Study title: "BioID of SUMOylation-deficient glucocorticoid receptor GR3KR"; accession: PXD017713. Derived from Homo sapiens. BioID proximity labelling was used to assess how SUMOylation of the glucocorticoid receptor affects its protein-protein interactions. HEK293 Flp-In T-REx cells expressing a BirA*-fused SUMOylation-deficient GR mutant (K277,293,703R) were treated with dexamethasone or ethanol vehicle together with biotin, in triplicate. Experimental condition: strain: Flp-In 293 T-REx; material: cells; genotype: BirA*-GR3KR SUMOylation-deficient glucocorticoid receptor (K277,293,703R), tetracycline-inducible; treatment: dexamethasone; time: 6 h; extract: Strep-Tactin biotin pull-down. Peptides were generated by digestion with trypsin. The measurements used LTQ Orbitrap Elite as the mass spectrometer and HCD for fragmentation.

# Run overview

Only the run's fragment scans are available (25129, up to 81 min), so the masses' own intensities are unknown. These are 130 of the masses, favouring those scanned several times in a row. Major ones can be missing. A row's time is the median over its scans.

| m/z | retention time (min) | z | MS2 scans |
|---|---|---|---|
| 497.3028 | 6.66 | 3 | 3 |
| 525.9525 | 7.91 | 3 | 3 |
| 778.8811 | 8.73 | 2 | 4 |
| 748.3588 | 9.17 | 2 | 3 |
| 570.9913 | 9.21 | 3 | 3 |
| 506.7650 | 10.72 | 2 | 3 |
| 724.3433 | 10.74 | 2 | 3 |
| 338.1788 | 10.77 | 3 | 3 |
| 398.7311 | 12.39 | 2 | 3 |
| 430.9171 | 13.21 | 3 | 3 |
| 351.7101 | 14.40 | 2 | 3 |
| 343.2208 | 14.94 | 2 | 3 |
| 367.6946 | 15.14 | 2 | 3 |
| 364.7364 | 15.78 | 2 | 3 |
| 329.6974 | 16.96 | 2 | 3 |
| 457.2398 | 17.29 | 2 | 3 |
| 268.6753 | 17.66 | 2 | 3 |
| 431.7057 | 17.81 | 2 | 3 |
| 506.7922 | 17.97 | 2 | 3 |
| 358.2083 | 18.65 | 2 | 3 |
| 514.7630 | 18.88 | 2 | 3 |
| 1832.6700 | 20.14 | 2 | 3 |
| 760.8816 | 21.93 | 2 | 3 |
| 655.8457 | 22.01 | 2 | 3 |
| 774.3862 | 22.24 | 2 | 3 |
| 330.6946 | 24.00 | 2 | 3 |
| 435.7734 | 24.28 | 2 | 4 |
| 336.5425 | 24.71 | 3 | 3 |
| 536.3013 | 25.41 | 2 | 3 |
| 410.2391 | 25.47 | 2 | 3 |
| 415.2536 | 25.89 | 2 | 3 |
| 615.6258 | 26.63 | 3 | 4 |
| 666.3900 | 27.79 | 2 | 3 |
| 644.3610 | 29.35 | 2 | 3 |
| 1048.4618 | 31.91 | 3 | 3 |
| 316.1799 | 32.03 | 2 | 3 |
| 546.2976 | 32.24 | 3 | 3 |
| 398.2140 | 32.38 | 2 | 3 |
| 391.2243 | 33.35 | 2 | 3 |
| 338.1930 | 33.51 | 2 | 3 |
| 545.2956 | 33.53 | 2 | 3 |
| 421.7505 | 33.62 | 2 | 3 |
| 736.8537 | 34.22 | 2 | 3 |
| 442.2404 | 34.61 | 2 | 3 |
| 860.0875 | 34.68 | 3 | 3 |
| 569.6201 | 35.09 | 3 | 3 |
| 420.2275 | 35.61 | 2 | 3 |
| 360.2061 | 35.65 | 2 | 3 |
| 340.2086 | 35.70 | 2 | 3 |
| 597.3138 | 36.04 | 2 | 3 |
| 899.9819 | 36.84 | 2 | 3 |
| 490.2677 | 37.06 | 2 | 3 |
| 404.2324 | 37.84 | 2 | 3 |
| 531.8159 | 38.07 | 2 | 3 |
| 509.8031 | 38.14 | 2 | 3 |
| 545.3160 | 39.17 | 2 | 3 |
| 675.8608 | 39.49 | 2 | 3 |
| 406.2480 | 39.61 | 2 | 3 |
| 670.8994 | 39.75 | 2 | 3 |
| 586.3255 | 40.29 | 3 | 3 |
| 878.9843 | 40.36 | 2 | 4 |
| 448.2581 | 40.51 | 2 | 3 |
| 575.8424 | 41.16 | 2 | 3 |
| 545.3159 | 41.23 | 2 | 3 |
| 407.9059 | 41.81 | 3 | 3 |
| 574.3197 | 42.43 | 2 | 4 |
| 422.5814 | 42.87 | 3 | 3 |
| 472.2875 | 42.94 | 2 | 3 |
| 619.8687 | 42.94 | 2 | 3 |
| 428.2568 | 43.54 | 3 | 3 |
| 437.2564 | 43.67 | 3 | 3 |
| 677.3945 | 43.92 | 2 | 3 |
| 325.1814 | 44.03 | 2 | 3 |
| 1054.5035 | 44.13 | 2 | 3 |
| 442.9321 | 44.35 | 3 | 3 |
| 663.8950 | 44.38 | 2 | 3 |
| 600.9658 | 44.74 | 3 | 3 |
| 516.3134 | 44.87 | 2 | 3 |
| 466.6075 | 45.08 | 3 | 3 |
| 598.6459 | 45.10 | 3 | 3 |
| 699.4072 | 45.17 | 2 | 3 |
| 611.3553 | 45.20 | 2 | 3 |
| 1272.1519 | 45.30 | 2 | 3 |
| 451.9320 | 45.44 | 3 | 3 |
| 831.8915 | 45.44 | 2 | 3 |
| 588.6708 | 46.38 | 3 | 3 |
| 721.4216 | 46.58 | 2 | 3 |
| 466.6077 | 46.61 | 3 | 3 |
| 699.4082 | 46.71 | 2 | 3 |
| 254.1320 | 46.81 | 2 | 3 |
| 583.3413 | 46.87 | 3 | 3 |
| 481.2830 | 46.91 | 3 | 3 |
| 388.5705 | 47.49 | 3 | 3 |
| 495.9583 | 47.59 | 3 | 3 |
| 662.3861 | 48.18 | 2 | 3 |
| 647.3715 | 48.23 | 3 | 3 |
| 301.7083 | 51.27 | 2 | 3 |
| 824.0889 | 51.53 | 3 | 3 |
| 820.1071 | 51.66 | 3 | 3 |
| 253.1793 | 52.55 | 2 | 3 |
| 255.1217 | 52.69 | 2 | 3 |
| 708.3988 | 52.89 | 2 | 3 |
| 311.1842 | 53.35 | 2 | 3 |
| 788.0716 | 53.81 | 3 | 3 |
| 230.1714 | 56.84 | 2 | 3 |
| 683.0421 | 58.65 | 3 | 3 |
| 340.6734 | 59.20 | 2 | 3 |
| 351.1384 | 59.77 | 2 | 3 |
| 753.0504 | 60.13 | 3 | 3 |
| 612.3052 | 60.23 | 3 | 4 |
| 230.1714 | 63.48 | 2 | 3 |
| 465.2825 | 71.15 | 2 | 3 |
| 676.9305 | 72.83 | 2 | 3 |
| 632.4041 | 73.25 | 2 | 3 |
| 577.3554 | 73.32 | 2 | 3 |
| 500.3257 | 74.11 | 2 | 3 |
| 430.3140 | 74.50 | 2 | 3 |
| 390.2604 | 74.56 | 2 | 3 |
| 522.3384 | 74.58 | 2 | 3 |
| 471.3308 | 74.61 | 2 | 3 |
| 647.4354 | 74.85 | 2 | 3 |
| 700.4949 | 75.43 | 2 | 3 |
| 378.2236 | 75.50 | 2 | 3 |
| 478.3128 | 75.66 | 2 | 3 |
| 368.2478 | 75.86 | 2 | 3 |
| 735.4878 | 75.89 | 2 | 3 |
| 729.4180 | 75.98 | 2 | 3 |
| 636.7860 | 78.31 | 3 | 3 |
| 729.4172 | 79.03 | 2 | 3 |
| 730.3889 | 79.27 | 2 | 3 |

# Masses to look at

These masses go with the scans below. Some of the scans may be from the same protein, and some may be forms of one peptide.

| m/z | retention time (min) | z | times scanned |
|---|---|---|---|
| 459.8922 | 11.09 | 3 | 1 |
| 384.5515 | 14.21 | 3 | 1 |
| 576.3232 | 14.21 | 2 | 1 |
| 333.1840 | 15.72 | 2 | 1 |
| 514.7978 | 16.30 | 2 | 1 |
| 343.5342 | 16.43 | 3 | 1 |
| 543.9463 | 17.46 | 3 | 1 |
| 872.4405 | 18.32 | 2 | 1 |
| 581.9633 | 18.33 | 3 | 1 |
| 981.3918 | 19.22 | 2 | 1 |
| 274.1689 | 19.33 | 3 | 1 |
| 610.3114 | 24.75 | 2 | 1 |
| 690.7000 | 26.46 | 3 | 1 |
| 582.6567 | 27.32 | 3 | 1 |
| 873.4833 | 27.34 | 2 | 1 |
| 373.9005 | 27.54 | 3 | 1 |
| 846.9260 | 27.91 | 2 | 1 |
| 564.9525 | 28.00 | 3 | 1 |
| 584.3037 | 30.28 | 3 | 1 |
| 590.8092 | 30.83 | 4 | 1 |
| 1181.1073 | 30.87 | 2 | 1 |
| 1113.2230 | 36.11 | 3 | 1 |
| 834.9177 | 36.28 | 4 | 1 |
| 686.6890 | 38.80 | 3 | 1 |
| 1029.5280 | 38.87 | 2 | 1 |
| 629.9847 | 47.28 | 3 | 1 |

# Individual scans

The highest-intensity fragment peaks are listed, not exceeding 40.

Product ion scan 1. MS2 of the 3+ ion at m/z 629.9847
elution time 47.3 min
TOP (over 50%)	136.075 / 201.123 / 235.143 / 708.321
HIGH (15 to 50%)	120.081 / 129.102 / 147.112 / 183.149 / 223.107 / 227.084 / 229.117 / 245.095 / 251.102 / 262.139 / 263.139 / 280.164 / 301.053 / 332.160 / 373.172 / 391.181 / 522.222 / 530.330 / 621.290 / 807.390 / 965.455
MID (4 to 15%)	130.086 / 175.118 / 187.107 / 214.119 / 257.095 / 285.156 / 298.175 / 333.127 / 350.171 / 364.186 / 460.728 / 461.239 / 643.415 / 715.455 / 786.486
First choice: YVSYISPLSAVSVMEDK (prob. 0.99)
Source protein: Probable JmjC domain-containing histone demethylation protein 2C (JMJD1C, Q15652)
Fragment matches: 129.10 -> y1-H2O, 130.09 -> y1-NH3, 136.08 -> immonium Y, 147.11 -> y1, 187.11 -> internal VS, 201.12 -> internal IS, 223.11 -> internal SY-CO, 235.14 -> a2, 251.10 -> internal SY, 262.14 -> y2, 263.14 -> b2, 280.16 -> internal ISP-H2O, 298.18 -> internal ISP, 332.16 -> b3-H2O, 350.17 -> b3, 364.19 -> internal SYI, 373.17 -> y3-H2O, 391.18 -> y3, 461.24 -> internal YISP, 522.22 -> y4, 621.29 -> y5, 708.32 -> y6, 807.39 -> y7, 965.46 -> y9

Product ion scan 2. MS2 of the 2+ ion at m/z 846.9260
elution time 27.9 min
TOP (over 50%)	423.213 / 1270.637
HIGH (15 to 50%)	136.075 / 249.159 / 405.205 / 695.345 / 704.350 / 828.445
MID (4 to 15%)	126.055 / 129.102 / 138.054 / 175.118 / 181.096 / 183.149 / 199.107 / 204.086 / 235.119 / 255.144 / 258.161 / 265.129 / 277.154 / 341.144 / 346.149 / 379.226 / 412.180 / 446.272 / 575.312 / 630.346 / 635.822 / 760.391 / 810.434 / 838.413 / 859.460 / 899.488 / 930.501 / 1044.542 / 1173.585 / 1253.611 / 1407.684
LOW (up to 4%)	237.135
First choice: WVHPENAVNAEASLR (prob. 0.99)
Source protein: Probable JmjC domain-containing histone demethylation protein 2C (JMJD1C, Q15652)
Fragment matches: 175.12 -> y1, 235.12 -> internal HP, 237.14 -> internal VH, 258.16 -> a2, 341.14 -> internal PEN, 405.21 -> b3-H2O, 412.18 -> internal PENA, 423.21 -> b3, 446.27 -> y4, 575.31 -> y5, 635.82 -> y12 2+, 695.35 -> y13-H2O 2+, 704.35 -> y13 2+, 760.39 -> y7, 838.41 -> precursor-NH3 2+, 859.46 -> y8, 930.50 -> y9, 1044.54 -> y10, 1173.59 -> y11, 1253.61 -> y12-NH3, 1270.64 -> y12, 1407.68 -> y13

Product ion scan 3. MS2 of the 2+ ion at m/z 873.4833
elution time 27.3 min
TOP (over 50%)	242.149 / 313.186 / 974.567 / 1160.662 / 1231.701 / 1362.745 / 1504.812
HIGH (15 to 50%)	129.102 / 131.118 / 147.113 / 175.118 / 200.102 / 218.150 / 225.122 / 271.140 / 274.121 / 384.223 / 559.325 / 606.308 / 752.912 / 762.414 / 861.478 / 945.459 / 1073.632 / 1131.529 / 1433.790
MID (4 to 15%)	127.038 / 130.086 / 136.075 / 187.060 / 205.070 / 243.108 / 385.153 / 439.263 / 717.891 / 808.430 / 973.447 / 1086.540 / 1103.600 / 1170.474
First choice: LQAAMASVIVRPSSSTK (prob. 0.99)
Source protein: Probable JmjC domain-containing histone demethylation protein 2C (JMJD1C, Q15652)
Fragment matches: 129.10 -> y1-H2O, 130.09 -> y1-NH3, 147.11 -> y1, 200.10 -> internal QA, 225.12 -> b2-NH3, 242.15 -> b2, 271.14 -> internal QAA, 274.12 -> internal AAM, 313.19 -> b3, 384.22 -> b4, 606.31 -> y6, 752.91 -> y15 2+, 762.41 -> y7, 808.43 -> y16-NH3 2+, 861.48 -> y8, 974.57 -> y9, 1073.63 -> y10, 1160.66 -> y11, 1231.70 -> y12, 1362.75 -> y13, 1433.79 -> y14, 1504.81 -> y15

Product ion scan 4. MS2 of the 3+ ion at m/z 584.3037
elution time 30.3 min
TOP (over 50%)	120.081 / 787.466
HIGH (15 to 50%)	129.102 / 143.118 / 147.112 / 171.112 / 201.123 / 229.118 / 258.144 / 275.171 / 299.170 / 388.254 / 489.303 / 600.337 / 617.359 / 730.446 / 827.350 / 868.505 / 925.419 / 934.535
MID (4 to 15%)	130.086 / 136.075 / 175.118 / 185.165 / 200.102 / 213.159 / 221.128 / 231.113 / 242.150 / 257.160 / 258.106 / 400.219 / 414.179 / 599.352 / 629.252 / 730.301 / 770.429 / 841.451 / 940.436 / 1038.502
First choice: VAQENSSTFGLQTLQK (prob. 0.99)
Source protein: Probable JmjC domain-containing histone demethylation protein 2C (JMJD1C, Q15652)
Fragment matches: 120.08 -> immonium F, 129.10 -> y1-H2O, 130.09 -> y1-NH3, 143.12 -> a2, 147.11 -> y1, 171.11 -> b2, 200.10 -> internal AQ, 242.15 -> internal LQ, 257.16 -> y2-H2O, 258.11 -> internal QE, 258.14 -> y2-NH3, 275.17 -> y2, 299.17 -> b3, 388.25 -> y3, 400.22 -> internal GLQT, 489.30 -> y4, 599.35 -> y5-H2O, 600.34 -> y5-NH3, 617.36 -> y5, 730.45 -> y6, 787.47 -> y7, 934.54 -> y8

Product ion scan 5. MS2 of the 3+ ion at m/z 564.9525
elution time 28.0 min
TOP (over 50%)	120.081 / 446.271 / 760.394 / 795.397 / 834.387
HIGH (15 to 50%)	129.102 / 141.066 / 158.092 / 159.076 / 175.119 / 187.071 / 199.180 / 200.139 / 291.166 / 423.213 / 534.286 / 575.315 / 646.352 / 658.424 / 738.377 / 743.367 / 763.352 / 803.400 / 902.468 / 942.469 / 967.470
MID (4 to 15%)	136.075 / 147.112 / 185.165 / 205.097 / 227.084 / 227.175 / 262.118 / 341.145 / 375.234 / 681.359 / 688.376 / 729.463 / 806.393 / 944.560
The same neutral mass as scan 2, in a different charge state and at about the same time. Recurring here: scan 2's b3, y1, y4, y5 and y7.
First choice: WVHPENAVNAEASLR (prob. 0.99)
Source protein: Probable JmjC domain-containing histone demethylation protein 2C (JMJD1C, Q15652)
Fragment matches: 158.09 -> y1-NH3, 175.12 -> y1, 341.15 -> internal PEN, 375.23 -> y3, 423.21 -> b3, 446.27 -> y4, 575.32 -> y5, 646.35 -> y6, 743.37 -> y7-NH3, 760.39 -> y7, 763.35 -> b6, 806.39 -> a7, 834.39 -> b7

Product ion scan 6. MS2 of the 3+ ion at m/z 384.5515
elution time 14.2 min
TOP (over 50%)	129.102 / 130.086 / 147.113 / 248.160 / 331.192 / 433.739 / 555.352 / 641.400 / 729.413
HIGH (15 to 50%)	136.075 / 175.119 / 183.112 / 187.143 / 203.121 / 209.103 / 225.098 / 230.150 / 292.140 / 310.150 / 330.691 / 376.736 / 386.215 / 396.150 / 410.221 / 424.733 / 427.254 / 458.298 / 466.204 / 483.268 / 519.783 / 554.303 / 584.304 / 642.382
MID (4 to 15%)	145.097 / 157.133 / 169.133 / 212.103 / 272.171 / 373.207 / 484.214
First choice: ITAHSSPPLTK (prob. 0.99)
Source protein: Probable JmjC domain-containing histone demethylation protein 2C (JMJD1C, Q15652)
Fragment matches: 129.10 -> y1-H2O, 130.09 -> y1-NH3, 147.11 -> y1, 187.14 -> a2, 209.10 -> internal AH, 225.10 -> internal HS, 230.15 -> y2-H2O, 248.16 -> y2, 292.14 -> internal TAH-H2O, 310.15 -> internal TAH, 424.73 -> y8-H2O 2+, 433.74 -> y8 2+, 458.30 -> y4, 519.78 -> y10 2+, 555.35 -> y5, 642.38 -> y6, 729.41 -> y7

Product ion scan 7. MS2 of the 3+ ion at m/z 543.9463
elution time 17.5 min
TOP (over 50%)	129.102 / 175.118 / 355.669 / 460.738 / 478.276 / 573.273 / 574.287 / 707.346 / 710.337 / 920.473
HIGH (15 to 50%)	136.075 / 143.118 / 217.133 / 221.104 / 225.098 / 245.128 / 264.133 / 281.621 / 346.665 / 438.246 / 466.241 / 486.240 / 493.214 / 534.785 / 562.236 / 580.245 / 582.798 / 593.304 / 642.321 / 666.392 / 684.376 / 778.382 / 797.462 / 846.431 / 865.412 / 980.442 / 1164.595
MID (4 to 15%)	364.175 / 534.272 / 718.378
First choice: LSQHPFPLHSSSHR (prob. 0.99)
Source protein: Probable JmjC domain-containing histone demethylation protein 2C (JMJD1C, Q15652)
Fragment matches: 175.12 -> y1, 217.13 -> internal PF-CO, 225.10 -> internal HS, 245.13 -> internal PF, 346.67 -> y6-H2O 2+, 355.67 -> y6 2+, 438.25 -> a4, 460.74 -> y8 2+, 466.24 -> b4, 486.24 -> y4, 534.27 -> y9 2+, 573.27 -> y5, 574.29 -> y10-NH3 2+, 582.80 -> y10 2+, 642.32 -> y11-H2O 2+, 710.34 -> y6, 920.47 -> y8, 1164.60 -> y10

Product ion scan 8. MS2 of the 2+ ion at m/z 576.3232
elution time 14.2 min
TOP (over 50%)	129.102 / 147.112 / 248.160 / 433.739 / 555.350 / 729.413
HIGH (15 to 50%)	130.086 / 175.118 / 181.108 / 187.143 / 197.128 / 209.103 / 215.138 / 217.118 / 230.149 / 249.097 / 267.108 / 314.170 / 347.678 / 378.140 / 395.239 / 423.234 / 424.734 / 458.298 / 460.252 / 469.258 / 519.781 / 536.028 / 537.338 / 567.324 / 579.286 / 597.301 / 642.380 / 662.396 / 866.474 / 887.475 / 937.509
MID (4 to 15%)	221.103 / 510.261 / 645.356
Same neutral mass as scan 6, at another charge and at about the same time. The peaks in common include that scan's y1, y2, y4, y5, y6, y7, y8 2+ and y10 2+.
First choice: ITAHSSPPLTK (prob. 0.99)
Source protein: Probable JmjC domain-containing histone demethylation protein 2C (JMJD1C, Q15652)
Fragment matches: 129.10 -> y1-H2O, 130.09 -> y1-NH3, 147.11 -> y1, 181.11 -> internal AH-CO, 187.14 -> a2, 197.13 -> b2-H2O, 209.10 -> internal AH, 215.14 -> b2, 230.15 -> y2-H2O, 248.16 -> y2, 347.68 -> b7 2+, 395.24 -> a4, 423.23 -> b4, 424.73 -> y8-H2O 2+, 433.74 -> y8 2+, 458.30 -> y4, 460.25 -> y9-H2O 2+, 469.26 -> y9 2+, 510.26 -> b5, 519.78 -> y10 2+, 537.34 -> y5-H2O, 555.35 -> y5, 579.29 -> b6-H2O, 597.30 -> b6, 642.38 -> y6, 729.41 -> y7, 866.47 -> y8, 937.51 -> y9

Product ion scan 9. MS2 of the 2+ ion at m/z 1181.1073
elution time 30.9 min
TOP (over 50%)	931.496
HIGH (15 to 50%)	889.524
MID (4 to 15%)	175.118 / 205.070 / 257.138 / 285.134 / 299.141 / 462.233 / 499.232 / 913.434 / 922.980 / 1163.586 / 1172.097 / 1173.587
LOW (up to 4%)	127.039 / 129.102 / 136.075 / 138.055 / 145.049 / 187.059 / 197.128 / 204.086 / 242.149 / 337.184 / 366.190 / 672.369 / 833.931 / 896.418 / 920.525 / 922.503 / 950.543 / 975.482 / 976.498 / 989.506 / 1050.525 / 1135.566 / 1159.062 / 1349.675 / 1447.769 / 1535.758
First choice: HFVDPVLNQLQRPPQETGER as its M+1 isotope (prob. 0.90)
Source protein: Probable JmjC domain-containing histone demethylation protein 2C (JMJD1C, Q15652)
Fragment matches: 175.12 -> y1, 197.13 -> internal PV, 242.15 -> internal QL, 257.14 -> a2, 285.13 -> b2, 366.19 -> b3-H2O, 462.23 -> y4, 499.23 -> b4, 896.42 -> y8-NH3, 913.43 -> y8, 922.50 -> y16-H2O 2+, 922.98 -> y16-NH3 2+, 931.50 -> y16 2+, 1050.53 -> b9, 1172.10 -> precursor-NH3 2+, 1447.77 -> b12, 1535.76 -> y13-NH3

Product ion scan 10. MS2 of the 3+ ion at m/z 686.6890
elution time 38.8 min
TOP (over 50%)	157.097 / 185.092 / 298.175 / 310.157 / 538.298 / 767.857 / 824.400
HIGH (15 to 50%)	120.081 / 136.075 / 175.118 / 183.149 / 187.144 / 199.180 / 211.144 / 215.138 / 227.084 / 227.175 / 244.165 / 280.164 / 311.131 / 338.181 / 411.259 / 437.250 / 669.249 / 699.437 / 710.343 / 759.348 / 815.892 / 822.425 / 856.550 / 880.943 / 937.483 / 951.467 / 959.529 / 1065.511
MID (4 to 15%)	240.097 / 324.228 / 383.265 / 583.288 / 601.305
First choice: SPLIIDK(+226.08)NEHFTVYR (prob. 0.90)
Source protein: Probable JmjC domain-containing histone demethylation protein 2C (JMJD1C, Q15652)
Fragment matches: 120.08 -> immonium F, 136.08 -> immonium Y, 157.10 -> a2, 175.12 -> y1, 183.15 -> internal PL-CO, 185.09 -> b2, 199.18 -> internal LI-CO, 211.14 -> internal PL, 227.18 -> internal LI, 280.16 -> b3-H2O, 298.18 -> b3, 324.23 -> internal PLI, 338.18 -> y2, 383.27 -> a4, 411.26 -> b4, 437.25 -> y3, 538.30 -> y4, 583.29 -> internal IDK(+226.08), 710.34 -> y9 2+, 759.35 -> y10-NH3 2+, 767.86 -> y10 2+, 815.89 -> y11-NH3 2+, 822.43 -> y6, 824.40 -> y11 2+, 880.94 -> y12 2+, 937.48 -> y13 2+, 951.47 -> y7, 1065.51 -> y8

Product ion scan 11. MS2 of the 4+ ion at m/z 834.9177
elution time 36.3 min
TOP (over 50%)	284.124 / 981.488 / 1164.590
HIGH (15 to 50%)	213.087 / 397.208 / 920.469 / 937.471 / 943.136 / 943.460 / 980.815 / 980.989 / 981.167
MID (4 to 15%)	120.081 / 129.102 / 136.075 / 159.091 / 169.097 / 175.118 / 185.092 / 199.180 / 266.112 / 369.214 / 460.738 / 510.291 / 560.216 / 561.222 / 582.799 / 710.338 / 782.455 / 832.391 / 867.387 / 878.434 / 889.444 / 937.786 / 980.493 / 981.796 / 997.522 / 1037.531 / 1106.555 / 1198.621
Compared with scan 7, the neutral mass is about 1706.82 Da heavier. Recurring here: that scan's y1, y6, y8, y8 2+, y10 and y10 2+.
First choice: DPALIGSETGANHISPFLSQHPFPLHSSSHR (prob. 0.90)
Source protein: Probable JmjC domain-containing histone demethylation protein 2C (JMJD1C, Q15652)
Fragment matches: 120.08 -> immonium F, 169.10 -> internal PA, 175.12 -> y1, 185.09 -> a2, 213.09 -> b2, 266.11 -> b3-H2O, 284.12 -> b3, 369.21 -> a4, 397.21 -> b4, 460.74 -> y8 2+, 510.29 -> b5, 582.80 -> y10 2+, 710.34 -> y6, 920.47 -> y8, 937.47 -> y16 2+, 943.14 -> y26 3+, 980.82 -> y27 3+, 980.99 -> y17 2+, 1037.53 -> y18 2+, 1164.59 -> y10

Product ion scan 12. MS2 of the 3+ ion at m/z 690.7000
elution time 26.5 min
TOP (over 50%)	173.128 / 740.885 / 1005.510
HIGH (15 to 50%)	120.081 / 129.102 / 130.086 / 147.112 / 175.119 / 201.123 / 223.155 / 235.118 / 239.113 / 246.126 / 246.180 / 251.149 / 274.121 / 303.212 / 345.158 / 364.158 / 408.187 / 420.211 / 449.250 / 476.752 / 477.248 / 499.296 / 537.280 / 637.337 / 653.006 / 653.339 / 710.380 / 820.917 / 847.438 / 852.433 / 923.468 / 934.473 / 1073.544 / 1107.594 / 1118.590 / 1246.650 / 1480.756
First choice: IPEHLPHQIASHSVTTFR (prob. 0.99)
Source protein: Probable JmjC domain-containing histone demethylation protein 2C (JMJD1C, Q15652)
Fragment matches: 120.08 -> immonium F, 175.12 -> y1, 364.16 -> internal PEH, 449.25 -> a4, 476.75 -> b8 2+, 477.25 -> b4, 653.01 -> y17 3+, 653.34 -> y17 3+ isotope, 710.38 -> y6, 740.89 -> y13 2+, 847.44 -> y7, 934.47 -> y8, 1005.51 -> y9, 1118.59 -> y10, 1246.65 -> y11, 1480.76 -> y13
Likely co-fragmented peptide: C(+57.02)LALATHDNPLR/2 at m/z 690.86, with 274.12 -> b2, 345.16 -> b3, 499.30 -> y4, 852.43 -> y7, 923.47 -> y8, 1107.59 -> y10

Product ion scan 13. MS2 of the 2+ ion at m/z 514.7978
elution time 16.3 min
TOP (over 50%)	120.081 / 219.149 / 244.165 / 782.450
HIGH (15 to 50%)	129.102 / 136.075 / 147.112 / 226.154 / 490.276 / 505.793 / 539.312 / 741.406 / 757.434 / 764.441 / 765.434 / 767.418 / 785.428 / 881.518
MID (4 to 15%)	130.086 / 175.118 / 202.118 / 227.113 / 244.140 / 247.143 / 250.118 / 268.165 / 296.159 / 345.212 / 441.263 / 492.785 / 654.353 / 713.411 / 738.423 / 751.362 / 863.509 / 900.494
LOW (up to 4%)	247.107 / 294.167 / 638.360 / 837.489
First choice: FVSRPPTPK (prob. 0.99)
Source protein: Probable JmjC domain-containing histone demethylation protein 2C (JMJD1C, Q15652)
Fragment matches: 120.08 -> immonium F, 129.10 -> y1-H2O, 130.09 -> y1-NH3, 147.11 -> y1, 219.15 -> a2, 226.15 -> y2-H2O, 244.14 -> internal SR, 244.17 -> y2, 247.14 -> b2, 294.17 -> b5 2+, 296.16 -> internal PPT, 345.21 -> y3, 441.26 -> y8 2+, 490.28 -> b4, 505.79 -> precursor-H2O 2+, 539.31 -> y5, 757.43 -> a7, 764.44 -> y7-H2O, 767.42 -> b7-H2O, 782.45 -> y7, 785.43 -> b7, 863.51 -> y8-H2O, 881.52 -> y8

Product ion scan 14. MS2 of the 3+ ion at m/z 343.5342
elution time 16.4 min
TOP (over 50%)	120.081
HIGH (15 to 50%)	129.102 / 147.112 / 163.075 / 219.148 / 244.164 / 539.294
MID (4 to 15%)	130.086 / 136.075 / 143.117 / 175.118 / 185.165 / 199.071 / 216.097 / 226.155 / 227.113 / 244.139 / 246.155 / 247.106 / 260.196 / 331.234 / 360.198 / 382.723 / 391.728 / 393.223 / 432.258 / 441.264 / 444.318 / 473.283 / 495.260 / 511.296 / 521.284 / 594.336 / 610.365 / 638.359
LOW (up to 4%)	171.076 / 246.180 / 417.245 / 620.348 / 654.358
Same neutral mass as scan 13, in a different charge state and at about the same time. Shared peaks include that scan's y1, y2 and y8 2+.
First choice: FVSRPPTPK (prob. 0.95)
Source protein: Probable JmjC domain-containing histone demethylation protein 2C (JMJD1C, Q15652)
Fragment matches: 120.08 -> immonium F, 129.10 -> y1-H2O, 130.09 -> y1-NH3, 147.11 -> y1, 219.15 -> a2, 226.16 -> y2-H2O, 244.14 -> internal SR, 244.16 -> y2, 382.72 -> y7-H2O 2+, 391.73 -> y7 2+, 393.22 -> b7 2+, 432.26 -> y8-H2O 2+, 441.26 -> y8 2+

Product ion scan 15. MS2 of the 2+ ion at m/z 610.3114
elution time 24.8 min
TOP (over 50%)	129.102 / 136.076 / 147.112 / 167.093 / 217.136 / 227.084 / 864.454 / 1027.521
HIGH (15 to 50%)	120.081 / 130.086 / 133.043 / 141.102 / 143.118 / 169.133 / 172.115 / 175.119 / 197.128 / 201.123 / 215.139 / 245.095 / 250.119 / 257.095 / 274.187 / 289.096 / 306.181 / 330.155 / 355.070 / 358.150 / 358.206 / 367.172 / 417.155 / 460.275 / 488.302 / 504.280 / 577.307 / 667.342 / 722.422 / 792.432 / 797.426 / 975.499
First choice: MIC(+57.02)QQVEAIK (prob. 0.90)
Source protein: E3 SUMO-protein ligase RanBP2 (RANBP2, P49792) (or a close relative)
Fragment matches: 129.10 -> y1-H2O, 130.09 -> y1-NH3, 133.04 -> immonium C(cam), 147.11 -> y1, 217.14 -> a2, 460.28 -> y4, 975.50 -> y8

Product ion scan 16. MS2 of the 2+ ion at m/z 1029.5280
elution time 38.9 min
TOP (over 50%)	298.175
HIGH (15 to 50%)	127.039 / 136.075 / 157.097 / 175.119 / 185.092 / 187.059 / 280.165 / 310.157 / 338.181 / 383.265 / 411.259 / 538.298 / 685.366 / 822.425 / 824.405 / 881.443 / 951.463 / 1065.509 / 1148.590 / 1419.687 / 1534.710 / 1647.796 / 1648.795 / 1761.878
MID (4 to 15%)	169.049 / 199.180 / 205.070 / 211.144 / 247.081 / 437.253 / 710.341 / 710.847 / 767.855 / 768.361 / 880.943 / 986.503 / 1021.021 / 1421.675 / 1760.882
The same neutral mass as scan 10, at another charge and at about the same time. The peaks in common include scan 10's y4, y6, y7, y8, y9 2+, y10 2+, y11 2+ and y12 2+.
First choice: SPLIIDK(+226.08)NEHFTVYR (prob. 0.90)
Source protein: Probable JmjC domain-containing histone demethylation protein 2C (JMJD1C, Q15652)
Fragment matches: 136.08 -> immonium Y, 157.10 -> a2, 175.12 -> y1, 185.09 -> b2, 211.14 -> internal PL, 280.17 -> b3-H2O, 298.18 -> b3, 338.18 -> y2, 383.27 -> a4, 411.26 -> b4, 437.25 -> y3, 538.30 -> y4, 685.37 -> y5, 710.34 -> y9 2+, 710.85 -> y9 2+ isotope, 767.86 -> y10 2+, 768.36 -> y10 2+ isotope, 822.43 -> y6, 824.41 -> y11 2+, 880.94 -> y12 2+, 881.44 -> y12 2+ isotope, 951.46 -> y7, 1021.02 -> precursor-NH3 2+, 1065.51 -> y8, 1419.69 -> y9, 1534.71 -> y10, 1647.80 -> y11, 1648.80 -> y11 isotope, 1760.88 -> y12, 1761.88 -> y12 isotope

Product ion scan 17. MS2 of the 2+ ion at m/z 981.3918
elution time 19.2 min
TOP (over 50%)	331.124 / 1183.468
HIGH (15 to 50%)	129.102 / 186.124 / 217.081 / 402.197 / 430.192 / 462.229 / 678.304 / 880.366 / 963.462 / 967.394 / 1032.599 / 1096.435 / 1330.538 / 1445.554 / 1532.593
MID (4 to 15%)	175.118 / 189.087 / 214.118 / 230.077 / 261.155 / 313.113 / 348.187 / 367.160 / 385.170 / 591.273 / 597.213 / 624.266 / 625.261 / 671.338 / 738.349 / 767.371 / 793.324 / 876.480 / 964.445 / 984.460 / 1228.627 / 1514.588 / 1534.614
First choice: TDNVSDFSESSDSENSNK (prob. 0.99)
Source protein: Probable JmjC domain-containing histone demethylation protein 2C (JMJD1C, Q15652)
Fragment matches: 129.10 -> y1-H2O, 186.12 -> internal NV-CO, 189.09 -> a2, 214.12 -> internal NV, 217.08 -> b2, 230.08 -> internal DN, 261.16 -> y2, 313.11 -> b3-H2O, 331.12 -> b3, 348.19 -> y3, 402.20 -> a4, 430.19 -> b4, 462.23 -> y4, 591.27 -> y5, 678.30 -> y6, 793.32 -> y7, 880.37 -> y8, 967.39 -> y9, 1096.44 -> y10, 1183.47 -> y11, 1330.54 -> y12, 1445.55 -> y13, 1514.59 -> y14-H2O, 1532.59 -> y14

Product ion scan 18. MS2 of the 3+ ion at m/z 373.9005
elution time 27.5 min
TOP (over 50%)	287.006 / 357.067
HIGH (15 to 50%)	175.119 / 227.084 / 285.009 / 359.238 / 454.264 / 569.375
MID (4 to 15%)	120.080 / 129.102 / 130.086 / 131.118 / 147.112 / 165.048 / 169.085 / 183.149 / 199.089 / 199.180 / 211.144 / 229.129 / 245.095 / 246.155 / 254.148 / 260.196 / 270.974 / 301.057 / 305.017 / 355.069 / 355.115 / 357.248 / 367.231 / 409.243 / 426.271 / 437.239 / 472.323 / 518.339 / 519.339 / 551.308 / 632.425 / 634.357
First choice: DKPLPPLLAR (prob. 0.99)
Source protein: Chromodomain-helicase-DNA-binding protein 4 (CHD4, Q14839) (or a close relative)
Fragment matches: 175.12 -> y1, 229.13 -> y2-NH3, 246.16 -> y2, 359.24 -> y3, 426.27 -> a4, 437.24 -> b4-NH3, 454.26 -> b4, 472.32 -> y4, 569.38 -> y5

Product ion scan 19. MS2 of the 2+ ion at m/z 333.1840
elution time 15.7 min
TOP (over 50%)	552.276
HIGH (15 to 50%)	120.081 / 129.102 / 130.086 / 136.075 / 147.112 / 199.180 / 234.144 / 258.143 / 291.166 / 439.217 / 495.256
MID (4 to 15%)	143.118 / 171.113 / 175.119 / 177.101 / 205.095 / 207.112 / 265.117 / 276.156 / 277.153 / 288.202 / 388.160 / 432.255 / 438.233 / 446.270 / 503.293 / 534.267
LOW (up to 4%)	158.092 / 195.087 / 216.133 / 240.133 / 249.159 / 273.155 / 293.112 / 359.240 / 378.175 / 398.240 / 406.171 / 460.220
First choice: LGGFGSK (prob. 0.99)
Source protein: Chromodomain-helicase-DNA-binding protein 4 (CHD4, Q14839)
Fragment matches: 120.08 -> immonium F, 129.10 -> y1-H2O, 130.09 -> y1-NH3, 143.12 -> a2, 147.11 -> y1, 171.11 -> b2, 177.10 -> internal GF-CO, 205.10 -> internal GF, 216.13 -> y2-H2O, 234.14 -> y2, 273.16 -> y3-H2O, 291.17 -> y3, 438.23 -> y4, 495.26 -> y5, 534.27 -> y6-H2O, 552.28 -> y6

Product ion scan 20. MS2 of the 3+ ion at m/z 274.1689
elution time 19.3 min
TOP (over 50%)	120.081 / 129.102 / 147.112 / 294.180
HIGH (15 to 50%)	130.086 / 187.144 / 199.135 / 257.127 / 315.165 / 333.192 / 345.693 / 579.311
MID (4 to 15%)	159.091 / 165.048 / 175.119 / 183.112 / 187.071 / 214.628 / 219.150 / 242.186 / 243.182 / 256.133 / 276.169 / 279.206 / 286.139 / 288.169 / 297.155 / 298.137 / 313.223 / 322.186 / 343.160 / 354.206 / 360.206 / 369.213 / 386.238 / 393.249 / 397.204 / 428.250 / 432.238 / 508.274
First choice: LKADVFK (prob. 0.99)
Source protein: Chromodomain-helicase-DNA-binding protein 4 (CHD4, Q14839) (or a close relative)
Fragment matches: 120.08 -> immonium F, 129.10 -> y1-H2O, 130.09 -> y1-NH3, 147.11 -> y1, 187.07 -> internal AD, 214.63 -> b4 2+, 242.19 -> b2, 276.17 -> y2-H2O, 286.14 -> internal ADV, 294.18 -> y2, 313.22 -> b3, 315.17 -> internal KAD, 345.69 -> y6-NH3 2+, 354.21 -> y6 2+, 393.25 -> y3, 428.25 -> b4, 508.27 -> y4, 579.31 -> y5

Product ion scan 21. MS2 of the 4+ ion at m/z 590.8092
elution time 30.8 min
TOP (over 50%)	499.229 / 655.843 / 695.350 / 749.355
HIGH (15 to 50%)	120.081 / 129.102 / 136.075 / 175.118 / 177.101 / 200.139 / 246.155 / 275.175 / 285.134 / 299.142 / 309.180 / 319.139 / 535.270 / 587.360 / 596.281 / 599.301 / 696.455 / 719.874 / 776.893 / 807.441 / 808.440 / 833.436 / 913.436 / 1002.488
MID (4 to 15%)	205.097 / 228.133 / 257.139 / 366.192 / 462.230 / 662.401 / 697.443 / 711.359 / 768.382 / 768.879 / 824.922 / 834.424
First choice: HFVDPVLNQLQRPPQETGER (prob. 0.99)
Source protein: Probable JmjC domain-containing histone demethylation protein 2C (JMJD1C, Q15652)
Fragment matches: 120.08 -> immonium F, 175.12 -> y1, 200.14 -> internal LN-CO, 228.13 -> internal LN, 257.14 -> a2, 285.13 -> b2, 366.19 -> b3-H2O, 462.23 -> y4, 499.23 -> b4, 535.27 -> y9 2+, 596.28 -> b5, 599.30 -> y10 2+, 655.84 -> y11 2+, 695.35 -> b6, 711.36 -> y12-NH3 2+, 719.87 -> y12 2+, 768.38 -> y13-NH3 2+, 768.88 -> y13-NH3 2+ isotope, 776.89 -> y13 2+, 808.44 -> b7, 824.92 -> y14-NH3 2+, 833.44 -> y14 2+, 913.44 -> y8

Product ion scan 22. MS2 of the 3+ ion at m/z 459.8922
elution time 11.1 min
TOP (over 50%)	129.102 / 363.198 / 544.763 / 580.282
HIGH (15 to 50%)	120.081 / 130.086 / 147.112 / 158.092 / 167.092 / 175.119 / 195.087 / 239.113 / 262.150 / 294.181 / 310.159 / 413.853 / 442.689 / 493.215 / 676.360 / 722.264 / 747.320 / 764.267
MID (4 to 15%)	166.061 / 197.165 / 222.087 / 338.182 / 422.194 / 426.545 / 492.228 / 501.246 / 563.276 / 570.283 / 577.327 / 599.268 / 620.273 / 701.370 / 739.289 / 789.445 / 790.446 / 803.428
First choice: THVDSHGHNVFK (prob. 0.99)
Source protein: DNA replication licensing factor MCM2 (MCM2, P49736)
Fragment matches: 120.08 -> immonium F, 129.10 -> y1-H2O, 130.09 -> y1-NH3, 147.11 -> y1, 239.11 -> b2, 294.18 -> y2, 338.18 -> b3, 493.22 -> b9 2+, 570.28 -> y10 2+, 701.37 -> y6

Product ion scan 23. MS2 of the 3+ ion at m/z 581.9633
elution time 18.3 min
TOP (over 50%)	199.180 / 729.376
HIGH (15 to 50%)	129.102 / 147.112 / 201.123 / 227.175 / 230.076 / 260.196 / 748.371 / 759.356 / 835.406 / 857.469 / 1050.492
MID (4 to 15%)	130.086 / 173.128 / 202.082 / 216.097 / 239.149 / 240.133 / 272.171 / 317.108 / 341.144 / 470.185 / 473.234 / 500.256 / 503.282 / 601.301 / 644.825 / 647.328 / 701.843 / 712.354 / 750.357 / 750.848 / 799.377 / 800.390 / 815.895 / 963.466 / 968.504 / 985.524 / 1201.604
First choice: IIDNSSEQKPENELK (prob. 0.99)
Source protein: Probable JmjC domain-containing histone demethylation protein 2C (JMJD1C, Q15652)
Fragment matches: 129.10 -> y1-H2O, 130.09 -> y1-NH3, 147.11 -> y1, 199.18 -> a2, 202.08 -> internal NS, 227.18 -> b2, 230.08 -> internal DN, 260.20 -> y2, 317.11 -> internal DNS, 341.14 -> internal PEN, 470.19 -> internal PENE, 473.23 -> internal SEQK, 503.28 -> y4, 601.30 -> y10 2+, 644.83 -> y11 2+, 701.84 -> y12 2+, 712.35 -> y6-NH3, 729.38 -> y6, 750.36 -> y13-H2O 2+, 750.85 -> y13-NH3 2+, 759.36 -> b7, 799.38 -> b14 2+, 815.90 -> y14 2+, 857.47 -> y7, 968.50 -> y8-NH3, 985.52 -> y8, 1201.60 -> y10

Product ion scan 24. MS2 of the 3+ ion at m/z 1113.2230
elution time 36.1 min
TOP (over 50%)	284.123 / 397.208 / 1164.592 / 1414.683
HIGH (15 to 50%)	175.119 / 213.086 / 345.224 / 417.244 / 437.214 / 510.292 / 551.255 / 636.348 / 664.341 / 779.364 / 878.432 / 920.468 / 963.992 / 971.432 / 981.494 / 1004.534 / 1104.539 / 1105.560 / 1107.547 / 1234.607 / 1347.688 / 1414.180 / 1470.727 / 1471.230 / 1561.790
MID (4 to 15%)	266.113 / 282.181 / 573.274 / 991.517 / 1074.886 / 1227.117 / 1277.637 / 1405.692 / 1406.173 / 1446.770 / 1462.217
First choice: DPALIGSETGANHISPFLSQHPFPLHSSSHR as its M+1 isotope (prob. 0.90)
Source protein: Probable JmjC domain-containing histone demethylation protein 2C (JMJD1C, Q15652)
Fragment matches: 175.12 -> y1, 213.09 -> b2, 266.11 -> b3-H2O, 282.18 -> internal PAL, 284.12 -> b3, 397.21 -> b4, 510.29 -> b5, 573.27 -> y5, 920.47 -> y8, 1164.59 -> y10, 1227.12 -> y22 2+, 1277.64 -> y23 2+, 1414.18 -> y26 2+, 1414.68 -> y26 2+ isotope, 1462.22 -> y27-NH3 2+, 1470.73 -> y27 2+, 1471.23 -> y27 2+ isotope

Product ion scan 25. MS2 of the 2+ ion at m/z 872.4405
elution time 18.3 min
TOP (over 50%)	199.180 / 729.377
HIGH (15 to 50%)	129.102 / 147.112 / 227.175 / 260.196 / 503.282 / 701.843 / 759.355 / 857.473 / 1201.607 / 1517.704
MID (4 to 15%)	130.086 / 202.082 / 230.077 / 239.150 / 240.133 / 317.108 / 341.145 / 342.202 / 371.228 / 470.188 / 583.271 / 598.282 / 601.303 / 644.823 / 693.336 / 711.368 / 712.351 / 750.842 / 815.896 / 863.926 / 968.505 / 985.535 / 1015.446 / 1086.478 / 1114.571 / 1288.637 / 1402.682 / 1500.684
Same neutral mass as scan 23, in a different charge state and at about the same time. Shared peaks include that scan's y6, y7, y8, y10, y10 2+, y11 2+, y12 2+ and y14 2+.
First choice: IIDNSSEQKPENELK (prob. 0.99)
Source protein: Probable JmjC domain-containing histone demethylation protein 2C (JMJD1C, Q15652)
Fragment matches: 129.10 -> y1-H2O, 130.09 -> y1-NH3, 147.11 -> y1, 199.18 -> a2, 202.08 -> internal NS, 227.18 -> b2, 230.08 -> internal DN, 260.20 -> y2, 317.11 -> internal DNS, 341.15 -> internal PEN, 342.20 -> b3, 371.23 -> y3-H2O, 470.19 -> internal PENE, 503.28 -> y4, 583.27 -> internal PENEL, 601.30 -> y10 2+, 644.82 -> y11 2+, 693.34 -> y12-NH3 2+, 701.84 -> y12 2+, 711.37 -> y6-H2O, 712.35 -> y6-NH3, 729.38 -> y6, 750.84 -> y13-NH3 2+, 759.36 -> b7, 815.90 -> y14 2+, 857.47 -> y7, 863.93 -> precursor-NH3 2+, 968.51 -> y8-NH3, 985.54 -> y8, 1114.57 -> y9, 1201.61 -> y10, 1288.64 -> y11, 1402.68 -> y12, 1500.68 -> y13-NH3, 1517.70 -> y13

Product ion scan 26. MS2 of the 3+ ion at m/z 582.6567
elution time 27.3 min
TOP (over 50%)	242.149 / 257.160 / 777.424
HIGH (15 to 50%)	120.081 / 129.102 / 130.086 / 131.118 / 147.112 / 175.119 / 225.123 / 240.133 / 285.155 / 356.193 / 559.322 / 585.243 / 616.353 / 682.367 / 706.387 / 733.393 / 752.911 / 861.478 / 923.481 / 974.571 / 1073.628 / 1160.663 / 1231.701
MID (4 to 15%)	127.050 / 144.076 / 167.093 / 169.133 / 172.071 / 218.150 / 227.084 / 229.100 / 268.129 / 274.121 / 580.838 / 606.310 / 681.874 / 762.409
Same neutral mass as scan 3, at another charge and at about the same time. Recurring here: that scan's y6, y7, y8, y9, y10, y11, y12 and y15 2+.
First choice: LQAAMASVIVRPSSSTK (prob. 0.99)
Source protein: Probable JmjC domain-containing histone demethylation protein 2C (JMJD1C, Q15652)
Fragment matches: 129.10 -> y1-H2O, 130.09 -> y1-NH3, 147.11 -> y1, 225.12 -> b2-NH3, 242.15 -> b2, 274.12 -> internal AAM, 580.84 -> y11 2+, 606.31 -> y6, 616.35 -> y12 2+, 681.87 -> y13 2+, 706.39 -> b14 2+, 752.91 -> y15 2+, 762.41 -> y7, 861.48 -> y8, 974.57 -> y9, 1073.63 -> y10, 1160.66 -> y11, 1231.70 -> y12

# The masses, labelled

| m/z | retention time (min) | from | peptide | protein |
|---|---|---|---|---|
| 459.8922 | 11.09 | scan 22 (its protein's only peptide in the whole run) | THVDSHGHNVFK | MCM2 (rests on one peptide) |
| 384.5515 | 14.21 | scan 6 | ITAHSSPPLTK | JMJD1C |
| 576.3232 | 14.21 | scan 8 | ITAHSSPPLTK | JMJD1C |
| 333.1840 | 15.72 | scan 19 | LGGFGSK | CHD4 |
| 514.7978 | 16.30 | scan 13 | FVSRPPTPK | JMJD1C |
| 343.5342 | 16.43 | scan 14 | FVSRPPTPK | JMJD1C |
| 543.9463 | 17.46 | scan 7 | LSQHPFPLHSSSHR | JMJD1C |
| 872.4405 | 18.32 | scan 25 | IIDNSSEQKPENELK | JMJD1C |
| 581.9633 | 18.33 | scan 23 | IIDNSSEQKPENELK | JMJD1C |
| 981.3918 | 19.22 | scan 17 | TDNVSDFSESSDSENSNK | JMJD1C |
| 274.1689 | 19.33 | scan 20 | LKADVFK | CHD4 (or a close relative) |
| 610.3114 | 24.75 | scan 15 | MIC(+57.02)QQVEAIK | RANBP2 (or a close relative) |
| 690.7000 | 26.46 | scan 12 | IPEHLPHQIASHSVTTFR | JMJD1C |
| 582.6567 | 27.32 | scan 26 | LQAAMASVIVRPSSSTK | JMJD1C |
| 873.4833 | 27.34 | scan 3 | LQAAMASVIVRPSSSTK | JMJD1C |
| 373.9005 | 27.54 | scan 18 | DKPLPPLLAR | CHD4 (or a close relative) |
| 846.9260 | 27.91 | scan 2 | WVHPENAVNAEASLR | JMJD1C |
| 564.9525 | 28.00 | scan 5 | WVHPENAVNAEASLR | JMJD1C |
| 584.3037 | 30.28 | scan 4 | VAQENSSTFGLQTLQK | JMJD1C |
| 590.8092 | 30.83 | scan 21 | HFVDPVLNQLQRPPQETGER | JMJD1C |
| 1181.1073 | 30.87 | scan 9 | HFVDPVLNQLQRPPQETGER as its M+1 isotope | JMJD1C |
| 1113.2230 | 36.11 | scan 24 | DPALIGSETGANHISPFLSQHPFPLHSSSHR as its M+1 isotope | JMJD1C |
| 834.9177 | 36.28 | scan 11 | DPALIGSETGANHISPFLSQHPFPLHSSSHR | JMJD1C |
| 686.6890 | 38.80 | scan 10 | SPLIIDK(+226.08)NEHFTVYR | JMJD1C |
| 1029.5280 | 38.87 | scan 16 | SPLIIDK(+226.08)NEHFTVYR | JMJD1C |
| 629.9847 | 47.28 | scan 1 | YVSYISPLSAVSVMEDK | JMJD1C |

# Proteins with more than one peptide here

- Scans 1, 2, 3, 4, 5, 6, 7, 8, 9, 10, 11, 12, 13, 14, 16, 17, 21, 23, 24, 25 and 26: 13 peptides of Probable JmjC domain-containing histone demethylation protein 2C (JMJD1C, Q15652). These scans cover residues 369-386, 388-402, 499-507, 521-536, 596-612, 701-746, 883-897, 938-948, 995-1014, 1163-1180 and 1298-1314 of its 2540 residues.
- Scans 18, 19 and 20: 3 peptides of Chromodomain-helicase-DNA-binding protein 4 (CHD4, Q14839). These scans cover residues 298-304, 958-964 and 1397-1406 of its 1912 residues. 2 of the peptides could also come from a close relative.